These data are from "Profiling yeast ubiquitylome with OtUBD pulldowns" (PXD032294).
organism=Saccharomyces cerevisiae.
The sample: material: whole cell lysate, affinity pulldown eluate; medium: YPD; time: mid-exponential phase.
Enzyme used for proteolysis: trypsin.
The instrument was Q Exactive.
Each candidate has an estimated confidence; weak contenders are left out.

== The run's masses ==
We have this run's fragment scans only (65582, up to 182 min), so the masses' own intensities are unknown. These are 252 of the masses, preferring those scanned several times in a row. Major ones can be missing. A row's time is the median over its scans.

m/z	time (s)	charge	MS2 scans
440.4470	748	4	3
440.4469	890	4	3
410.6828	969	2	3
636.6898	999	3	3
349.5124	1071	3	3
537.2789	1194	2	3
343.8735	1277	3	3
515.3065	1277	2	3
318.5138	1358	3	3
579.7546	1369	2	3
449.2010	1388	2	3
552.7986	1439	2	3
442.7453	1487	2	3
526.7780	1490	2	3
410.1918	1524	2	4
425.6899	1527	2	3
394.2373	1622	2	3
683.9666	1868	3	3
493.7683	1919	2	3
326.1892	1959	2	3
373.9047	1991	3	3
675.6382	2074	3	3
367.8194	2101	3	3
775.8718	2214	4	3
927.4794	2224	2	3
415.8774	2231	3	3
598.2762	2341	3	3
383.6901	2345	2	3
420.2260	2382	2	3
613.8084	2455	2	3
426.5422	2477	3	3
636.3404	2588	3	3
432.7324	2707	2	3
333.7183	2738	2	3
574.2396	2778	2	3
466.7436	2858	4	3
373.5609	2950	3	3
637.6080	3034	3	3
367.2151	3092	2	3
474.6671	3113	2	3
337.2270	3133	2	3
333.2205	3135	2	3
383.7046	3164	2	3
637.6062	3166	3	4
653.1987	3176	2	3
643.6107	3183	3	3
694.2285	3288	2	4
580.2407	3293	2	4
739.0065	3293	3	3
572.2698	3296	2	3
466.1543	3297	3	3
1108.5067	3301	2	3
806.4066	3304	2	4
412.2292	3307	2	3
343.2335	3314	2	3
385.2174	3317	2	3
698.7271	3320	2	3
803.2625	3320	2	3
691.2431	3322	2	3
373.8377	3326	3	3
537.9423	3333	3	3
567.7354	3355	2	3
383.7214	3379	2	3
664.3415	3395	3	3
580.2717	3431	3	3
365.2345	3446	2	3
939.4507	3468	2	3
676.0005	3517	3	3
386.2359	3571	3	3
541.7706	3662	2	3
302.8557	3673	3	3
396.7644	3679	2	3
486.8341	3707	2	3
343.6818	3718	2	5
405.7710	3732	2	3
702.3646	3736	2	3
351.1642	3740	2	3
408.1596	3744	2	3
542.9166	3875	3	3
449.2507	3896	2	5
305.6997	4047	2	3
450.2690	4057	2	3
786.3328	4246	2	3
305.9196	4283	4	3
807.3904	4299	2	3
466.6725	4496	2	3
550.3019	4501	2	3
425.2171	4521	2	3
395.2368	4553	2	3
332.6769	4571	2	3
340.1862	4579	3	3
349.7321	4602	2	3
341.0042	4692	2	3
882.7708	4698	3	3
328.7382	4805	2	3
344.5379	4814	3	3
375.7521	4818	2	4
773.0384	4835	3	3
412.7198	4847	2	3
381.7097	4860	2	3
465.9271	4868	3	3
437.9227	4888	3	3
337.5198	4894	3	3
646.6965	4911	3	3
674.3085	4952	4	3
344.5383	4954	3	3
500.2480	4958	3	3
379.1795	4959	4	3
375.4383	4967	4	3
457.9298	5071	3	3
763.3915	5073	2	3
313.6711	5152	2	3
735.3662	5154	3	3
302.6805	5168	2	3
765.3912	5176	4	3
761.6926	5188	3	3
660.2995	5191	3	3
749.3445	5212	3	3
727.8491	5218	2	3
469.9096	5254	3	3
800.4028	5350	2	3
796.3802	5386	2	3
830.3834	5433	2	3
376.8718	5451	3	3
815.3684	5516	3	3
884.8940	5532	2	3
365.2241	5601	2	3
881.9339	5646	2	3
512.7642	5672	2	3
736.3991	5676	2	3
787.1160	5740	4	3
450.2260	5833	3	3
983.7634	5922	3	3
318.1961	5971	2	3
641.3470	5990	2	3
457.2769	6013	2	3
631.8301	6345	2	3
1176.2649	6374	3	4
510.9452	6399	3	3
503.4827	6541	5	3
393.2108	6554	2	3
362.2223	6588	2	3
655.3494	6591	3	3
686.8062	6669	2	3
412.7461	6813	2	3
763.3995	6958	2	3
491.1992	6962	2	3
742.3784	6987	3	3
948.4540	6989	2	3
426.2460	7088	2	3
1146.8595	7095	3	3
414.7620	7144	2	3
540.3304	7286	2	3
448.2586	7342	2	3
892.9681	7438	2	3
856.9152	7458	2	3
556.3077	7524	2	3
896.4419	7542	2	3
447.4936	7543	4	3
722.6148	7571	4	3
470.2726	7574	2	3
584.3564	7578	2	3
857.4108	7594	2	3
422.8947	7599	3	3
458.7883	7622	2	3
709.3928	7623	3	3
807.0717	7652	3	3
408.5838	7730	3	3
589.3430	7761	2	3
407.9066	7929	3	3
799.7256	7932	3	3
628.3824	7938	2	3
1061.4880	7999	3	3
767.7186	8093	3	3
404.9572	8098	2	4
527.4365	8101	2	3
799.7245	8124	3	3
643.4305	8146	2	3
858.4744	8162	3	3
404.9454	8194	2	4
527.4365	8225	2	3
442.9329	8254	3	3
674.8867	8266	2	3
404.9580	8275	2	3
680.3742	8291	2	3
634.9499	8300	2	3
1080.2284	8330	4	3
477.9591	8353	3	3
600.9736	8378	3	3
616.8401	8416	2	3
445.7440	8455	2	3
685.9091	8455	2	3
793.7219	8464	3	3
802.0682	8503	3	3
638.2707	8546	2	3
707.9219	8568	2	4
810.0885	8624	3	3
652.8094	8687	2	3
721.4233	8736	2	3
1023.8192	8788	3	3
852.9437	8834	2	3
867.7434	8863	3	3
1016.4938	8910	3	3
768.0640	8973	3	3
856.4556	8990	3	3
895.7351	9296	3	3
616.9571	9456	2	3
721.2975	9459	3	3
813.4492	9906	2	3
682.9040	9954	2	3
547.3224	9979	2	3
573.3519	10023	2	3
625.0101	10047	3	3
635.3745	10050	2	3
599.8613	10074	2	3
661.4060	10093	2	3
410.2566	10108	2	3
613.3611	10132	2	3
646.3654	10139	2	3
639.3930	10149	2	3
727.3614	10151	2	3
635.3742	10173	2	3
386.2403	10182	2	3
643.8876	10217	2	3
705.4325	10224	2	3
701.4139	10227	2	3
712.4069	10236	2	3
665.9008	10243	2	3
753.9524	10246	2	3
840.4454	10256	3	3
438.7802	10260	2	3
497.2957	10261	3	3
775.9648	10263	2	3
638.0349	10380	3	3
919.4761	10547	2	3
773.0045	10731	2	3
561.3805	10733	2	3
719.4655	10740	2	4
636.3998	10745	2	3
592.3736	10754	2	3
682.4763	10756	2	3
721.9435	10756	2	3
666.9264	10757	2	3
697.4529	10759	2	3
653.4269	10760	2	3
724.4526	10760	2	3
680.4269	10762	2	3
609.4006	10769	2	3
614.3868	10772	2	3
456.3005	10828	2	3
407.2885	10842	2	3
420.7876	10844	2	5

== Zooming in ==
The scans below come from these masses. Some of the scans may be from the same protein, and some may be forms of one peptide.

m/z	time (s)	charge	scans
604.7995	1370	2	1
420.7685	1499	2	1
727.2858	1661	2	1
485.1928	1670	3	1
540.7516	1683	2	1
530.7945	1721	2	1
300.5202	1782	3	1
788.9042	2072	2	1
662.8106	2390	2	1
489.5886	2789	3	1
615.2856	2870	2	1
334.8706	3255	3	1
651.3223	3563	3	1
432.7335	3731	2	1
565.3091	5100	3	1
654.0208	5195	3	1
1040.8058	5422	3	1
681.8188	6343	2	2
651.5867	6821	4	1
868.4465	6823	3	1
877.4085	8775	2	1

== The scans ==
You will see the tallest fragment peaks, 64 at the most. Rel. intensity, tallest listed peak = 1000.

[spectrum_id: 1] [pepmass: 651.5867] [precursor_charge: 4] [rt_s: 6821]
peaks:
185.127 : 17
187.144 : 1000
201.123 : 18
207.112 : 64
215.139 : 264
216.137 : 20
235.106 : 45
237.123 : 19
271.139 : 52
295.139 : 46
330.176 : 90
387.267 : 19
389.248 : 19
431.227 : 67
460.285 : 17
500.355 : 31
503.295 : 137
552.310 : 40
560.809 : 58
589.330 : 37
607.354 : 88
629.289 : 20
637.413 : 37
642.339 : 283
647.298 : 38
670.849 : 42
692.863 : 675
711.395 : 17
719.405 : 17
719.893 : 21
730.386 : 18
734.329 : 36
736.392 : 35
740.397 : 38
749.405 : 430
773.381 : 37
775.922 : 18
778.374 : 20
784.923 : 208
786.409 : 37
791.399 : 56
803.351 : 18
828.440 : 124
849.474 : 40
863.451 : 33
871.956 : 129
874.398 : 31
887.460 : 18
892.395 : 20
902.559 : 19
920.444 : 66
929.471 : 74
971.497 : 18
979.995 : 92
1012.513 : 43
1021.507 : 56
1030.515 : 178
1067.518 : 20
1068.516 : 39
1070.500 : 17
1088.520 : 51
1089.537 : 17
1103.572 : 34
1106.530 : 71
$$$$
Labelled peaks: {"389.248": "y3", "460.285": "y4", "607.354": "y5", "736.392": "y6", "849.474": "y7", "503.295": "y8++", "560.809": "y9++", "642.339": "y10++", "692.863": "y11++", "749.405": "y12++", "784.923": "y13++", "828.440": "y14++", "871.956": "y15++", "929.471": "y16++", "979.995": "y17++", "1030.515": "y18++", "215.139": "b2", "1106.530": "b10", "1103.572": "y9-NH3", "740.397": "y12-H2O++", "775.922": "y13-H2O++", "1021.507": "y18-H2O++", "1088.520": "b10-H2O", "187.144": "a2", "185.127": "internal AL", "201.123": "internal LS", "330.176": "internal SK(gg)", "431.227": "internal SK(gg)T"}
Suggested sequence: TLSK(gg)TTDSSALTYDRLEFATIR
ID confidence: 0.90
Other candidates: none
Source protein: Proteasome subunit alpha type-3 (PRE9, P23638)

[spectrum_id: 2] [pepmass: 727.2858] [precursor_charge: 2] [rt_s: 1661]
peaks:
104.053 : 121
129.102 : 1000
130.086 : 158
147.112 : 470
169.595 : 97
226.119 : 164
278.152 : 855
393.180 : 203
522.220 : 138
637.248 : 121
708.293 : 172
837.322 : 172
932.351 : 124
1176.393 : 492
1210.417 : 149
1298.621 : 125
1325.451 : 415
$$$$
Labelled peaks: {"147.112": "y1", "278.152": "y2", "393.180": "y3", "522.220": "y4", "637.248": "y5", "708.293": "y6", "837.322": "y7", "1325.451": "y11", "932.351": "b8", "129.102": "y1-H2O", "130.086": "y1-NH3", "226.119": "b2-H2O", "104.053": "M immonium"}
Suggested sequence: KDEDEEADEDMK
ID confidence: 0.99
Other candidates: none
Source protein: Proteasome subunit alpha type-3 (PRE9, P23638)

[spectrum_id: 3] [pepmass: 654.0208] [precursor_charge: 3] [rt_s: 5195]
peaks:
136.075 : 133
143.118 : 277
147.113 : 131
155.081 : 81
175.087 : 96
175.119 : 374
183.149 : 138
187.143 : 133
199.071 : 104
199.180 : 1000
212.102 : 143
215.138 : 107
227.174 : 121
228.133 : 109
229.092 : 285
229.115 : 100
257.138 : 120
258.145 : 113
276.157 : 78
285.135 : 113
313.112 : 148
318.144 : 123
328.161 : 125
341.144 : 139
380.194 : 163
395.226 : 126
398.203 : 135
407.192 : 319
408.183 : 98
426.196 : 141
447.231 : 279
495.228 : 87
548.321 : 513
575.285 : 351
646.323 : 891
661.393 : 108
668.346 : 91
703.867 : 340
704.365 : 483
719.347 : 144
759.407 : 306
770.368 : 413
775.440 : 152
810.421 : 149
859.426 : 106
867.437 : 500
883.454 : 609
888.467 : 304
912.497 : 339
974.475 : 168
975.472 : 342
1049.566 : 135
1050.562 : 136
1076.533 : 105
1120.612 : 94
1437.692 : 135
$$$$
Labelled peaks: {"175.119": "y1", "548.321": "y4", "661.393": "y5", "775.440": "y6", "912.497": "y7", "1049.566": "y8", "1120.612": "y9", "668.346": "y11++", "703.867": "y12++", "810.421": "y14++", "867.437": "y15++", "227.174": "b2", "199.180": "a2", "258.145": "internal VAS", "328.161": "internal NNV", "136.075": "Y immonium", "704.365": "y12++ iso1", "1050.562": "y8 iso1"}
Suggested sequence: LINNVASQAHHNIPYLR
ID confidence: 0.99
Other candidates: none
Source protein: Nuclear protein STH1/NPS1 (STH1, P32597)

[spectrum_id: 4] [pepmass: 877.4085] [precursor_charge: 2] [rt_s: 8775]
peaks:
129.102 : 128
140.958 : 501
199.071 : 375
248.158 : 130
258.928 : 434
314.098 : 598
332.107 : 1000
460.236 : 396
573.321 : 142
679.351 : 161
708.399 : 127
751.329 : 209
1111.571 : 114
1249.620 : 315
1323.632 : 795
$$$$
Labelled peaks: {"248.158": "y2", "460.236": "y4", "573.321": "y5", "1111.571": "y9", "1323.632": "y11", "332.107": "b3", "129.102": "y1-H2O", "199.071": "b2-H2O", "314.098": "b3-H2O", "751.329": "internal PDYFLD"}
Suggested sequence: DTDVPDYFLDLPDTK
ID confidence: 0.90
Other candidates: none
Source protein: Nuclear protein STH1/NPS1 (STH1, P32597)

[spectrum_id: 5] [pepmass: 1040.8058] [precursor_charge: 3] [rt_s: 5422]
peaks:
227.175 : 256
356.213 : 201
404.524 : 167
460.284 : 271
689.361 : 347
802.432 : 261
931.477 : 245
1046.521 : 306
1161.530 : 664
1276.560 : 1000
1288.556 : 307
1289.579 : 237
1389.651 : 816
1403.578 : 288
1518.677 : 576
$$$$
Labelled peaks: {"460.284": "y4", "689.361": "y6", "802.432": "y7", "931.477": "y8", "1046.521": "y9", "1161.530": "y10", "1276.560": "y11", "1389.651": "y12", "1518.677": "y13", "227.175": "b2", "356.213": "b3", "1288.556": "b11", "1403.578": "b12"}
Suggested sequence: LIESETNRDDDDKAELDDDELNDTLAR
ID confidence: 0.99
Other candidates: none
Source protein: Nuclear protein STH1/NPS1 (STH1, P32597)

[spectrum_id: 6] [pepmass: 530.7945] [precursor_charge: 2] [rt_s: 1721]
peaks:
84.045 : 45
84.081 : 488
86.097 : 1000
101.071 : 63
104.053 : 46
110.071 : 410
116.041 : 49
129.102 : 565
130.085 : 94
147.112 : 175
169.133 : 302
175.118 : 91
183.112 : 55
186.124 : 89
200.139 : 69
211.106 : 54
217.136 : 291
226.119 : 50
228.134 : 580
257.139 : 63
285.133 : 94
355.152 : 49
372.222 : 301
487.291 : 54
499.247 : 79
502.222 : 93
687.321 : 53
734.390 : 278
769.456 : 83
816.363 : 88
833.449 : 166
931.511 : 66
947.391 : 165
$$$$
Labelled peaks: {"147.112": "y1", "372.222": "y3", "734.390": "y6", "833.449": "y7", "228.134": "b2", "129.102": "y1-H2O", "130.085": "y1-NH3", "769.456": "y7-CH4SO", "211.106": "b2-NH3", "200.139": "a2", "226.119": "internal PQ", "84.045": "Q-NH3 immonium", "84.081": "K-NH3 immonium", "86.097": "L/I immonium", "101.071": "Q immonium", "104.053": "M immonium"}
Suggested sequence: LNVSM(ox)KPQK
ID confidence: 0.99
Other candidates: none
Source protein: Translation initiation factor RLI1 (RLI1, Q03195)

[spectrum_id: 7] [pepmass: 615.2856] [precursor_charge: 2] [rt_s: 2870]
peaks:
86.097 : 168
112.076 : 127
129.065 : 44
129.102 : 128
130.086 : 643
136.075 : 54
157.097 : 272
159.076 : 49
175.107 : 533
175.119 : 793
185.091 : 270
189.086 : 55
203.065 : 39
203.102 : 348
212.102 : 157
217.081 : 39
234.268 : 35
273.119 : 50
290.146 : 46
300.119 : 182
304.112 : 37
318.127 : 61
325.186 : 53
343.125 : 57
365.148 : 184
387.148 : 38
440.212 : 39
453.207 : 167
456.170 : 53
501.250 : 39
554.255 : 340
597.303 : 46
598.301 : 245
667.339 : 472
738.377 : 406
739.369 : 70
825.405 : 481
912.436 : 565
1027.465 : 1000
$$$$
Labelled peaks: {"175.119": "y1", "290.146": "y2", "453.207": "y3", "554.255": "y4", "667.339": "y5", "738.377": "y6", "825.405": "y7", "912.436": "y8", "1027.465": "y9", "203.102": "b2", "318.127": "b3", "273.119": "y2-NH3", "185.091": "b2-H2O", "300.119": "b3-H2O", "387.148": "b4-H2O", "175.107": "a2", "159.076": "internal SA", "189.086": "internal TD-CO", "203.065": "internal DS", "217.081": "internal TD", "304.112": "internal TDS", "86.097": "L/I immonium", "136.075": "Y immonium"}
Suggested sequence: TTDSSALTYDR
ID confidence: 0.99
Other candidates: none
Source protein: Proteasome subunit alpha type-3 (PRE9, P23638)

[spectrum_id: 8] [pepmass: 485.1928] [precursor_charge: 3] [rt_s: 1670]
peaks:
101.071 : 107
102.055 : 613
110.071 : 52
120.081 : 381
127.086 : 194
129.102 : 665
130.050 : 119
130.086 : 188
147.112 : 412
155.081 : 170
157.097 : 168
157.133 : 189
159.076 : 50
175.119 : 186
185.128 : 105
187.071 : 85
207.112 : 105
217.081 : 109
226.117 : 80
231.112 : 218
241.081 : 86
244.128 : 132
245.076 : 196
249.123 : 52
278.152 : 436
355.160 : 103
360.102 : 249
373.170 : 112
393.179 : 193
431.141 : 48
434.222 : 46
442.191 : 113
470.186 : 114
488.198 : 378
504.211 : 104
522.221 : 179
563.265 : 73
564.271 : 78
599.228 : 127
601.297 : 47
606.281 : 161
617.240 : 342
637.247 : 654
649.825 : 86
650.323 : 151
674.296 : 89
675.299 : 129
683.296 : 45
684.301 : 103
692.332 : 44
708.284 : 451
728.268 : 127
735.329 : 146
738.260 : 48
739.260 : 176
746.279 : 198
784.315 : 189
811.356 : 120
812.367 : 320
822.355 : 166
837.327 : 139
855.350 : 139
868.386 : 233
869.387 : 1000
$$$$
The same neutral mass as scan 2, at another charge and at about the same time. Shared peaks include that scan's y1, y2, y3, y4, y5, y6 and y7.
Labelled peaks: {"147.112": "y1", "278.152": "y2", "393.179": "y3", "522.221": "y4", "637.247": "y5", "708.284": "y6", "837.327": "y7", "244.128": "b2", "373.170": "b3", "488.198": "b4", "617.240": "b5", "746.279": "b6", "129.102": "y1-H2O", "130.086": "y1-NH3", "504.211": "y4-H2O", "226.117": "b2-H2O", "355.160": "b3-H2O", "470.186": "b4-H2O", "599.228": "b5-H2O", "728.268": "b6-H2O", "360.102": "internal DED", "431.141": "internal ADED", "102.055": "E immonium"}
Suggested sequence: KDEDEEADEDMK
ID confidence: 0.99
Other candidates: none
Source protein: Proteasome subunit alpha type-3 (PRE9, P23638)

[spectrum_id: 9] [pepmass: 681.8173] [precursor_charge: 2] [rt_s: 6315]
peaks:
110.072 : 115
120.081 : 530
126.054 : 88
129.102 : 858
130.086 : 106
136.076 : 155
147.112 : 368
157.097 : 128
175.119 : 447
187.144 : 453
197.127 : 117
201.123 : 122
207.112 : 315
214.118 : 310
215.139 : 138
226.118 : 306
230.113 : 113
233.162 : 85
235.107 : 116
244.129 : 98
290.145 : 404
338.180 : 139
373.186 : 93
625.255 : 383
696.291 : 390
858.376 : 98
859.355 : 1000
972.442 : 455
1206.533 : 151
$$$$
Labelled peaks: {"175.119": "y1", "290.145": "y2", "625.255": "y5", "696.291": "y6", "859.355": "y7", "972.442": "y8", "1206.533": "y10", "157.097": "b2", "244.129": "b3", "226.118": "b3-H2O", "373.186": "b4-H2O", "129.102": "a2", "207.112": "internal SF-CO", "235.107": "internal SF", "120.081": "F immonium", "136.076": "Y immonium"}
Suggested sequence: GVSFIYAGYDDR
ID confidence: 0.99
Other candidates: none
Source protein: Proteasome subunit alpha type-3 (PRE9, P23638)

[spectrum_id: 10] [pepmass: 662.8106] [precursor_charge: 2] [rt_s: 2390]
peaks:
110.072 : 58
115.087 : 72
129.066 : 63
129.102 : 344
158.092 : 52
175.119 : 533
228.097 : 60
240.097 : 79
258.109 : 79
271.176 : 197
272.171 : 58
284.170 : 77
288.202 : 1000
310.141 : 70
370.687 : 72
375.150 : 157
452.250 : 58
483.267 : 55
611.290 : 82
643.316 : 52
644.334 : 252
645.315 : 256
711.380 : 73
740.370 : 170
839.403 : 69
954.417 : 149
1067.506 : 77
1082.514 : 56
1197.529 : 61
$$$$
Labelled peaks: {"175.119": "y1", "272.171": "y2", "611.290": "y5", "839.403": "y7", "954.417": "y8", "1067.506": "y9", "258.109": "b2", "158.092": "y1-NH3", "240.097": "b2-H2O", "110.072": "H immonium"}
Suggested sequence: EQLDEVDSHPR
ID confidence: 0.99
Other candidates: none
Source protein: Nuclear protein STH1/NPS1 (STH1, P32597)

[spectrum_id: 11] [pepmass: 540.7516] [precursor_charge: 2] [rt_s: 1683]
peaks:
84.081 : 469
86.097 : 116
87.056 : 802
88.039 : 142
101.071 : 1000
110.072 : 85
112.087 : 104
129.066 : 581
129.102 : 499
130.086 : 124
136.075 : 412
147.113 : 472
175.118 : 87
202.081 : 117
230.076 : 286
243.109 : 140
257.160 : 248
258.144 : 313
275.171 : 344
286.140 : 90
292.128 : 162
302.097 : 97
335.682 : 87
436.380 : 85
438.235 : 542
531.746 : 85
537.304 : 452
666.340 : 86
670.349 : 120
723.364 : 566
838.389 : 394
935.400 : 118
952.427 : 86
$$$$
Labelled peaks: {"147.113": "y1", "275.171": "y2", "438.235": "y3", "537.304": "y4", "666.340": "y5", "723.364": "y6", "838.389": "y7", "952.427": "y8", "129.066": "b2", "243.109": "b3", "129.102": "y1-H2O", "130.086": "y1-NH3", "257.160": "y2-H2O", "258.144": "y2-NH3", "935.400": "y8-NH3", "101.071": "a2", "531.746": "prec-H2O++", "202.081": "internal ND-CO", "230.076": "internal ND", "286.140": "internal GEV", "292.128": "internal YQ", "302.097": "internal DGE", "84.081": "K-NH3 immonium", "87.056": "N immonium", "88.039": "D immonium", "136.075": "Y immonium"}
Suggested sequence: GANDGEVYQK
ID confidence: 0.99
Other candidates: none
Source protein: Proteasome subunit alpha type-3 (PRE9, P23638)

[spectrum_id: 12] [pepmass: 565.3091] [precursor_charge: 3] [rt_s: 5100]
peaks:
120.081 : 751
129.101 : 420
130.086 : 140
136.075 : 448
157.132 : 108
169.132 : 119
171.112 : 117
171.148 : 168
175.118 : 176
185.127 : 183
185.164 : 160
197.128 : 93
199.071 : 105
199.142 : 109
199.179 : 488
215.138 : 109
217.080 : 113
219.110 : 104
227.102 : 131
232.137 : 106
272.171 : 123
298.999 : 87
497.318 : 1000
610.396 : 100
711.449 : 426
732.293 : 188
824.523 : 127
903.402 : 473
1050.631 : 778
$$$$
Labelled peaks: {"175.118": "y1", "272.171": "y2", "497.318": "y4", "610.396": "y5", "711.449": "y6", "824.523": "y7", "1050.631": "y9", "171.112": "b2"}
Suggested sequence: LGSEEQPEITIPKPR
ID confidence: 0.99
Other candidates: none
Source protein: Nuclear protein STH1/NPS1 (STH1, P32597)

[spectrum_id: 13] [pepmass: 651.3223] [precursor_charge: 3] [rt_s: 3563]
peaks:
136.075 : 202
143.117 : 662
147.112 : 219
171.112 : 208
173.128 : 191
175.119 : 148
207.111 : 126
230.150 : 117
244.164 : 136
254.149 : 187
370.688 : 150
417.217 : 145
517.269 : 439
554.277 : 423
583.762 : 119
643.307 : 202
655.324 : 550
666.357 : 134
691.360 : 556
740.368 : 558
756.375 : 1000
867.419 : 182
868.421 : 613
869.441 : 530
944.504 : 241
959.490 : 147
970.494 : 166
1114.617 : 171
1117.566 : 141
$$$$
Labelled peaks: {"175.119": "y1", "417.217": "y3", "554.277": "y4", "655.324": "y5", "756.375": "y6", "970.494": "y8", "230.150": "b2"}
Suggested sequence: KTVSFSDDTTLTTHQNR selected as M+1
ID confidence: 0.90
Other candidates: none
Source protein: Glycosylphosphatidylinositol anchor biosynthesis protein 11 (GPI11, Q06636)

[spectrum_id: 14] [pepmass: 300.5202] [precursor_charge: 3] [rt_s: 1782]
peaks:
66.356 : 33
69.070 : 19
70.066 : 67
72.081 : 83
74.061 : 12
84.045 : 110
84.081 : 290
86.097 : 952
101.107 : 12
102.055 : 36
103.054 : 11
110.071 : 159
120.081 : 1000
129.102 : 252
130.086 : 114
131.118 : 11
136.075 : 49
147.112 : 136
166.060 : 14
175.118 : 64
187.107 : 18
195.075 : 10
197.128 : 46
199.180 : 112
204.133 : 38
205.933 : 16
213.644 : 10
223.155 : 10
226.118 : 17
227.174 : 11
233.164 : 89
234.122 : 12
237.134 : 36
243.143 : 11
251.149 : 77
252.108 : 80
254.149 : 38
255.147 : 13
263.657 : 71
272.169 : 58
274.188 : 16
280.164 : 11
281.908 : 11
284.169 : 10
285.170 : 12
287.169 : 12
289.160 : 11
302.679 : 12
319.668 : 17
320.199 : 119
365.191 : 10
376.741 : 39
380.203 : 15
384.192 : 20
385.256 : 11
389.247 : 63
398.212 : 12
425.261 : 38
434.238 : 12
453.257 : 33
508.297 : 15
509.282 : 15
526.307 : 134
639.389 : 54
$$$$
Labelled peaks: {"147.112": "y1", "74.061": "y1++", "389.247": "y3", "526.307": "y4", "263.657": "y4++", "639.389": "y5", "320.199": "y5++", "376.741": "y6++", "129.102": "y1-H2O", "130.086": "y1-NH3", "508.297": "y4-H2O", "509.282": "y4-NH3", "255.147": "y4-NH3++", "233.164": "a2", "199.180": "internal IL-CO", "223.155": "internal LH-CO", "227.174": "internal IL", "243.143": "internal NK", "251.149": "internal LH", "252.108": "internal HN", "365.191": "internal LHN", "380.203": "internal HNK", "84.081": "K-NH3 immonium", "86.097": "L/I immonium", "101.107": "K immonium", "110.071": "H immonium", "120.081": "F immonium"}
Suggested sequence: FILHNKK
ID confidence: 0.99
Other candidates: none
Source protein: Translation initiation factor RLI1 (RLI1, Q03195)

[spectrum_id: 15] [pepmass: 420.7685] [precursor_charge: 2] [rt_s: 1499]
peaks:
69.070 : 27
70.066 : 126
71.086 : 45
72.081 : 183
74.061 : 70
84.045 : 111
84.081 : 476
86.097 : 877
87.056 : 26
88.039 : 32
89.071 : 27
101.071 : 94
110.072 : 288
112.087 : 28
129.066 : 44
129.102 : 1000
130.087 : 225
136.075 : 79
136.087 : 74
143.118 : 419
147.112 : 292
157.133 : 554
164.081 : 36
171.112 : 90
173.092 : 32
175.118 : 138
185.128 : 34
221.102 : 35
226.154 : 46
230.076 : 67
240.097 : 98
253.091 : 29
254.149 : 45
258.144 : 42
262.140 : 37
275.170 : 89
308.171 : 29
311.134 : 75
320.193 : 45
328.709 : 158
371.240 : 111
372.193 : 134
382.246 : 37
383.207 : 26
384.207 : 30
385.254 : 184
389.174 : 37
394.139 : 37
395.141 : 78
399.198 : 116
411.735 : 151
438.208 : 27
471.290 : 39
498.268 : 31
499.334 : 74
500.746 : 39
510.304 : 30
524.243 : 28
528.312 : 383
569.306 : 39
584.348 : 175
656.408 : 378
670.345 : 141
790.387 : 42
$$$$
Labelled peaks: {"147.112": "y1", "275.170": "y2", "471.290": "y4", "528.312": "y5", "656.408": "y6", "328.709": "y6++", "385.254": "y7++", "185.128": "b2", "129.102": "y1-H2O", "130.087": "y1-NH3", "258.144": "y2-NH3", "320.193": "y6-NH3++", "157.133": "a2", "254.149": "internal GPV", "382.246": "internal KGPV", "70.066": "P immonium", "72.081": "V immonium", "84.045": "Q-NH3 immonium", "84.081": "K-NH3 immonium", "86.097": "L/I immonium", "101.071": "Q immonium"}
Suggested sequence: AIKGPVQK
ID confidence: 0.95
Other candidates: none
Source protein: Translation initiation factor RLI1 (RLI1, Q03195)

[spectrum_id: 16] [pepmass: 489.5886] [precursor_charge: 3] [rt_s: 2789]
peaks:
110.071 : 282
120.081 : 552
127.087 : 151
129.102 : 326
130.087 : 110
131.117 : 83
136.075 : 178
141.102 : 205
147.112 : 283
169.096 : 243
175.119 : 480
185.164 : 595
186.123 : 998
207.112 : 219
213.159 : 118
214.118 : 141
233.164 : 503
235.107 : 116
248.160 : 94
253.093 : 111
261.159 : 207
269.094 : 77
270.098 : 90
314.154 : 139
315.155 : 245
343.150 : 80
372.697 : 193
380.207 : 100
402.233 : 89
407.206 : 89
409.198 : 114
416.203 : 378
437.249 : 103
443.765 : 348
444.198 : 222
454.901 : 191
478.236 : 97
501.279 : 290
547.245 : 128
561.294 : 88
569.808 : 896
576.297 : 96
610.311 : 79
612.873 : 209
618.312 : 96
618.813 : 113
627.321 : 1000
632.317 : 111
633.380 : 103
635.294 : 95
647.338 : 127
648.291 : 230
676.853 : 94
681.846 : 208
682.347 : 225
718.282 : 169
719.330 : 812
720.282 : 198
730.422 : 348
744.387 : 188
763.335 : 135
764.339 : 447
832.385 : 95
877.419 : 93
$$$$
Labelled peaks: {"175.119": "y1", "437.249": "y3", "730.422": "y6", "443.765": "y7++", "501.279": "y8++", "569.808": "y9++", "380.207": "y9+++", "627.321": "y10++", "676.853": "y11++", "214.118": "b2", "561.294": "y9-NH3++", "618.312": "y10-H2O++", "618.813": "y10-NH3++", "186.123": "a2", "253.093": "internal DH", "110.071": "H immonium", "136.075": "Y immonium"}
Suggested sequence: NVDHDRPPVYVR
ID confidence: 0.99
Other candidates: none
Source protein: Glycosylphosphatidylinositol anchor biosynthesis protein 11 (GPI11, Q06636)

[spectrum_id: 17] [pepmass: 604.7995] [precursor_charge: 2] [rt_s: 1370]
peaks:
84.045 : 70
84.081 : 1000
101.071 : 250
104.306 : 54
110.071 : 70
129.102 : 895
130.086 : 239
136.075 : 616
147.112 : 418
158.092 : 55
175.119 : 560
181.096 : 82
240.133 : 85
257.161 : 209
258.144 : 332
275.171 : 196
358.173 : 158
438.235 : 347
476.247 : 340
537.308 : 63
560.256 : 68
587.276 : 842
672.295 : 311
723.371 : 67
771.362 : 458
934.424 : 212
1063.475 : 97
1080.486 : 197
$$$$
Against scan 11, this peptide measures about 128.10 Da heavier. Shared peaks include scan 11's y1, y2, y3, y4 and y6. Moved by the same mass: scan 11's b2 to 257.161 (b3 here).
Labelled peaks: {"147.112": "y1", "275.171": "y2", "438.235": "y3", "537.308": "y4", "723.371": "y6", "1080.486": "y10", "257.161": "b3", "672.295": "b7", "771.362": "b8", "934.424": "b9", "129.102": "y1-H2O", "130.086": "y1-NH3", "258.144": "y2-NH3", "1063.475": "y10-NH3", "240.133": "b3-NH3", "84.045": "E-H2O immonium", "84.081": "K-NH3 immonium", "101.071": "Q immonium", "136.075": "Y immonium"}
Suggested sequence: KGANDGEVYQK
ID confidence: 0.99
Other candidates: none
Source protein: Proteasome subunit alpha type-3 (PRE9, P23638)

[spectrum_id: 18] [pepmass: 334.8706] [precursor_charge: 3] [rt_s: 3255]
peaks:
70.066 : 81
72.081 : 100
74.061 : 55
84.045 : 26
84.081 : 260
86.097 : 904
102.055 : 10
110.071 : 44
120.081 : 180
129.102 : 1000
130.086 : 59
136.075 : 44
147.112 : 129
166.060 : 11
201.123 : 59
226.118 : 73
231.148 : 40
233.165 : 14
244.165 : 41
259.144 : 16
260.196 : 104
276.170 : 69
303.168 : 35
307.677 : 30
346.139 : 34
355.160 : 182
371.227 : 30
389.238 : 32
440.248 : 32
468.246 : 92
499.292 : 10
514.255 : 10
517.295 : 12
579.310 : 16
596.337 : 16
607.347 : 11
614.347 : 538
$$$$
Labelled peaks: {"147.112": "y1", "74.061": "y1++", "260.196": "y2", "389.238": "y3", "517.295": "y4", "614.347": "y5", "307.677": "y5++", "129.102": "y1-H2O", "130.086": "y1-NH3", "371.227": "y3-H2O", "596.337": "y5-H2O", "233.165": "a2", "226.118": "internal PQ", "276.170": "internal FK", "355.160": "internal PQE", "468.246": "internal PQEI", "70.066": "P immonium", "84.045": "E-H2O immonium", "84.081": "K-NH3 immonium", "86.097": "L/I immonium", "102.055": "E immonium", "120.081": "F immonium"}
Suggested sequence: IFKPQEIK
ID confidence: 0.99
Other candidates: none
Source protein: Proteasome subunit alpha type-3 (PRE9, P23638)

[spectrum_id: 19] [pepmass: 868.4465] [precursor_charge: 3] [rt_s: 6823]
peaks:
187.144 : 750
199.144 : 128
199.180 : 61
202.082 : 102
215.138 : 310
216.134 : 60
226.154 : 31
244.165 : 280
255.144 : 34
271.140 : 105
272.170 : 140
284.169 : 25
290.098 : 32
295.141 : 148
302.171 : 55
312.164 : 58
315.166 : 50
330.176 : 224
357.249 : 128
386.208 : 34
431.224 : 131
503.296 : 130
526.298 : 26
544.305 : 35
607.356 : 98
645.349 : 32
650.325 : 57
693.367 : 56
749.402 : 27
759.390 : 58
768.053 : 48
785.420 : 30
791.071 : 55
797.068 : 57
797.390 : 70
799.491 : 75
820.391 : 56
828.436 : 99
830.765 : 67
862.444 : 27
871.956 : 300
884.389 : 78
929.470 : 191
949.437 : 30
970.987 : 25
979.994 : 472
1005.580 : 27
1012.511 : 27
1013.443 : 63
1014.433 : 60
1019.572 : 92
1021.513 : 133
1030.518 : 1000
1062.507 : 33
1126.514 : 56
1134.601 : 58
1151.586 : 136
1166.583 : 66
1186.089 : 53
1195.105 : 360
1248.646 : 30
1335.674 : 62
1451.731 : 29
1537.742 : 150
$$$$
Labelled peaks: {"607.356": "y5", "1005.580": "y8", "503.296": "y8++", "749.402": "y12++", "828.436": "y14++", "871.956": "y15++", "929.470": "y16++", "979.994": "y17++", "1030.518": "y18++", "1151.586": "y19++", "1195.105": "y20++", "797.068": "y20+++", "215.138": "b2", "302.171": "b3", "544.305": "b4", "645.349": "b5", "431.224": "b7++", "970.987": "y17-H2O++", "1021.513": "y18-H2O++", "1186.089": "y20-H2O++", "526.298": "b4-H2O", "187.144": "a2", "862.444": "prec-H2O+++", "290.098": "internal DSS", "312.164": "internal SK(gg)-H2O", "330.176": "internal SK(gg)"}
Suggested sequence: TLSK(gg)TTDSSALTYDRLEFATIR
ID confidence: 0.40
Other candidates: none
Source protein: Proteasome subunit alpha type-3 (PRE9, P23638), if the peptide is right

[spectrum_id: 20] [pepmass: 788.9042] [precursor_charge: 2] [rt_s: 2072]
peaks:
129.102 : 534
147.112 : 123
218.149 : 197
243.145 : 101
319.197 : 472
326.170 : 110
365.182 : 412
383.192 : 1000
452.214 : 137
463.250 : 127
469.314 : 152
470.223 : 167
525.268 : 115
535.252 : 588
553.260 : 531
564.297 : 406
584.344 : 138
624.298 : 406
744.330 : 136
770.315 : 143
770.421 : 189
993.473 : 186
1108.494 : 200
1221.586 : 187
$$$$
Labelled peaks: {"147.112": "y1", "993.473": "y8", "1108.494": "y9", "1221.586": "y10", "469.314": "b4", "584.344": "b5", "129.102": "y1-H2O"}
Suggested sequence: INKLDSQMDKEQK
ID confidence: 0.90
Other candidates: none
Source protein: Translation initiation factor RLI1 (RLI1, Q03195)

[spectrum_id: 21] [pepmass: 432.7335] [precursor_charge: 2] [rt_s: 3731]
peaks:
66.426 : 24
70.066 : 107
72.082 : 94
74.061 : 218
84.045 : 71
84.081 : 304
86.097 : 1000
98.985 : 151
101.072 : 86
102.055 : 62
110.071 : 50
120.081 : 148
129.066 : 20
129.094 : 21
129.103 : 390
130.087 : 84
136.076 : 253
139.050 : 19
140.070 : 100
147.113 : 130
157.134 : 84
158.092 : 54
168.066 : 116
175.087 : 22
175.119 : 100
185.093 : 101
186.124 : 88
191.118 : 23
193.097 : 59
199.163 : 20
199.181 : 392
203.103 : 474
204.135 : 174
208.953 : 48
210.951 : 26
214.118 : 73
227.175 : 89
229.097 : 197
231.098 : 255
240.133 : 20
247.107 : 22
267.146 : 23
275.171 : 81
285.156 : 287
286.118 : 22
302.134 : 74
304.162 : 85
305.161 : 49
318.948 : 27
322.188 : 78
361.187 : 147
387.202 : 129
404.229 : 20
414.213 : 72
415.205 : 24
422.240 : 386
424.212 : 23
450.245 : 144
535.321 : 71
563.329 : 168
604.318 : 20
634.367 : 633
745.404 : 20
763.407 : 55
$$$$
Labelled peaks: {"175.119": "y1", "322.188": "y2", "450.245": "y3", "563.329": "y4", "634.367": "y5", "763.407": "y6", "231.098": "b2", "302.134": "b3", "158.092": "y1-NH3", "305.161": "y2-NH3", "745.404": "y6-H2O", "74.061": "a1", "203.103": "a2", "84.045": "E-H2O immonium", "86.097": "L/I immonium", "101.072": "Q immonium", "102.055": "E immonium", "120.081": "F immonium"}
Suggested sequence: TEALQFR
ID confidence: 0.99
Other candidates: none
Source protein: Translation initiation factor RLI1 (RLI1, Q03195)

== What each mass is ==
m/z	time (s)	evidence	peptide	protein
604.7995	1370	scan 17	KGANDGEVYQK	PRE9
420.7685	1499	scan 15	AIKGPVQK	RLI1
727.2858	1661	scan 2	KDEDEEADEDMK	PRE9
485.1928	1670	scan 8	KDEDEEADEDMK	PRE9
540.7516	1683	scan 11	GANDGEVYQK	PRE9
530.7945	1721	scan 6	LNVSM(ox)KPQK	RLI1
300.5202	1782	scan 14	FILHNKK	RLI1
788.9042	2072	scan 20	INKLDSQMDKEQK	RLI1
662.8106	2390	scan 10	EQLDEVDSHPR	STH1
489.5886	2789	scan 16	NVDHDRPPVYVR	GPI11
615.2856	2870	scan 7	TTDSSALTYDR	PRE9
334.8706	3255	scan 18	IFKPQEIK	PRE9
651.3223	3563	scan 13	KTVSFSDDTTLTTHQNR selected as M+1	GPI11
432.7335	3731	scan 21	TEALQFR	RLI1
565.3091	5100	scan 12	LGSEEQPEITIPKPR	STH1
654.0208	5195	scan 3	LINNVASQAHHNIPYLR	STH1
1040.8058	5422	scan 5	LIESETNRDDDDKAELDDDELNDTLAR	STH1
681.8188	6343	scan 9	GVSFIYAGYDDR	PRE9
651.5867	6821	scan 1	TLSK(gg)TTDSSALTYDRLEFATIR	PRE9
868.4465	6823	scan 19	TLSK(gg)TTDSSALTYDRLEFATIR (only a guess)	PRE9, if the peptide is right
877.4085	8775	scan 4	DTDVPDYFLDLPDTK	STH1

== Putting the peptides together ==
- Scans 1, 2, 7, 8, 9, 11, 17 and 18: 7 peptides of Proteasome subunit alpha type-3 (PRE9, P23638). These scans cover residues 132-143, 196-236 and 247-258 of its 258 residues. Scan 19 may belong here too.
- Scans 3, 4, 5, 10 and 12: 5 peptides of Nuclear protein STH1/NPS1 (STH1, P32597). These scans cover residues 36-50, 128-142, 261-277, 961-987 and 1264-1274 of its 1359 residues.
- Scans 6, 14, 15, 20 and 21: 5 peptides of Translation initiation factor RLI1 (RLI1, Q03195). These scans cover residues 179-186, 331-337, 413-421, 513-519 and 583-595 of its 608 residues.
- Scans 13 and 16: 2 peptides of Glycosylphosphatidylinositol anchor biosynthesis protein 11 (GPI11, Q06636). These scans cover residues 13-29 and 33-44 of its 219 residues.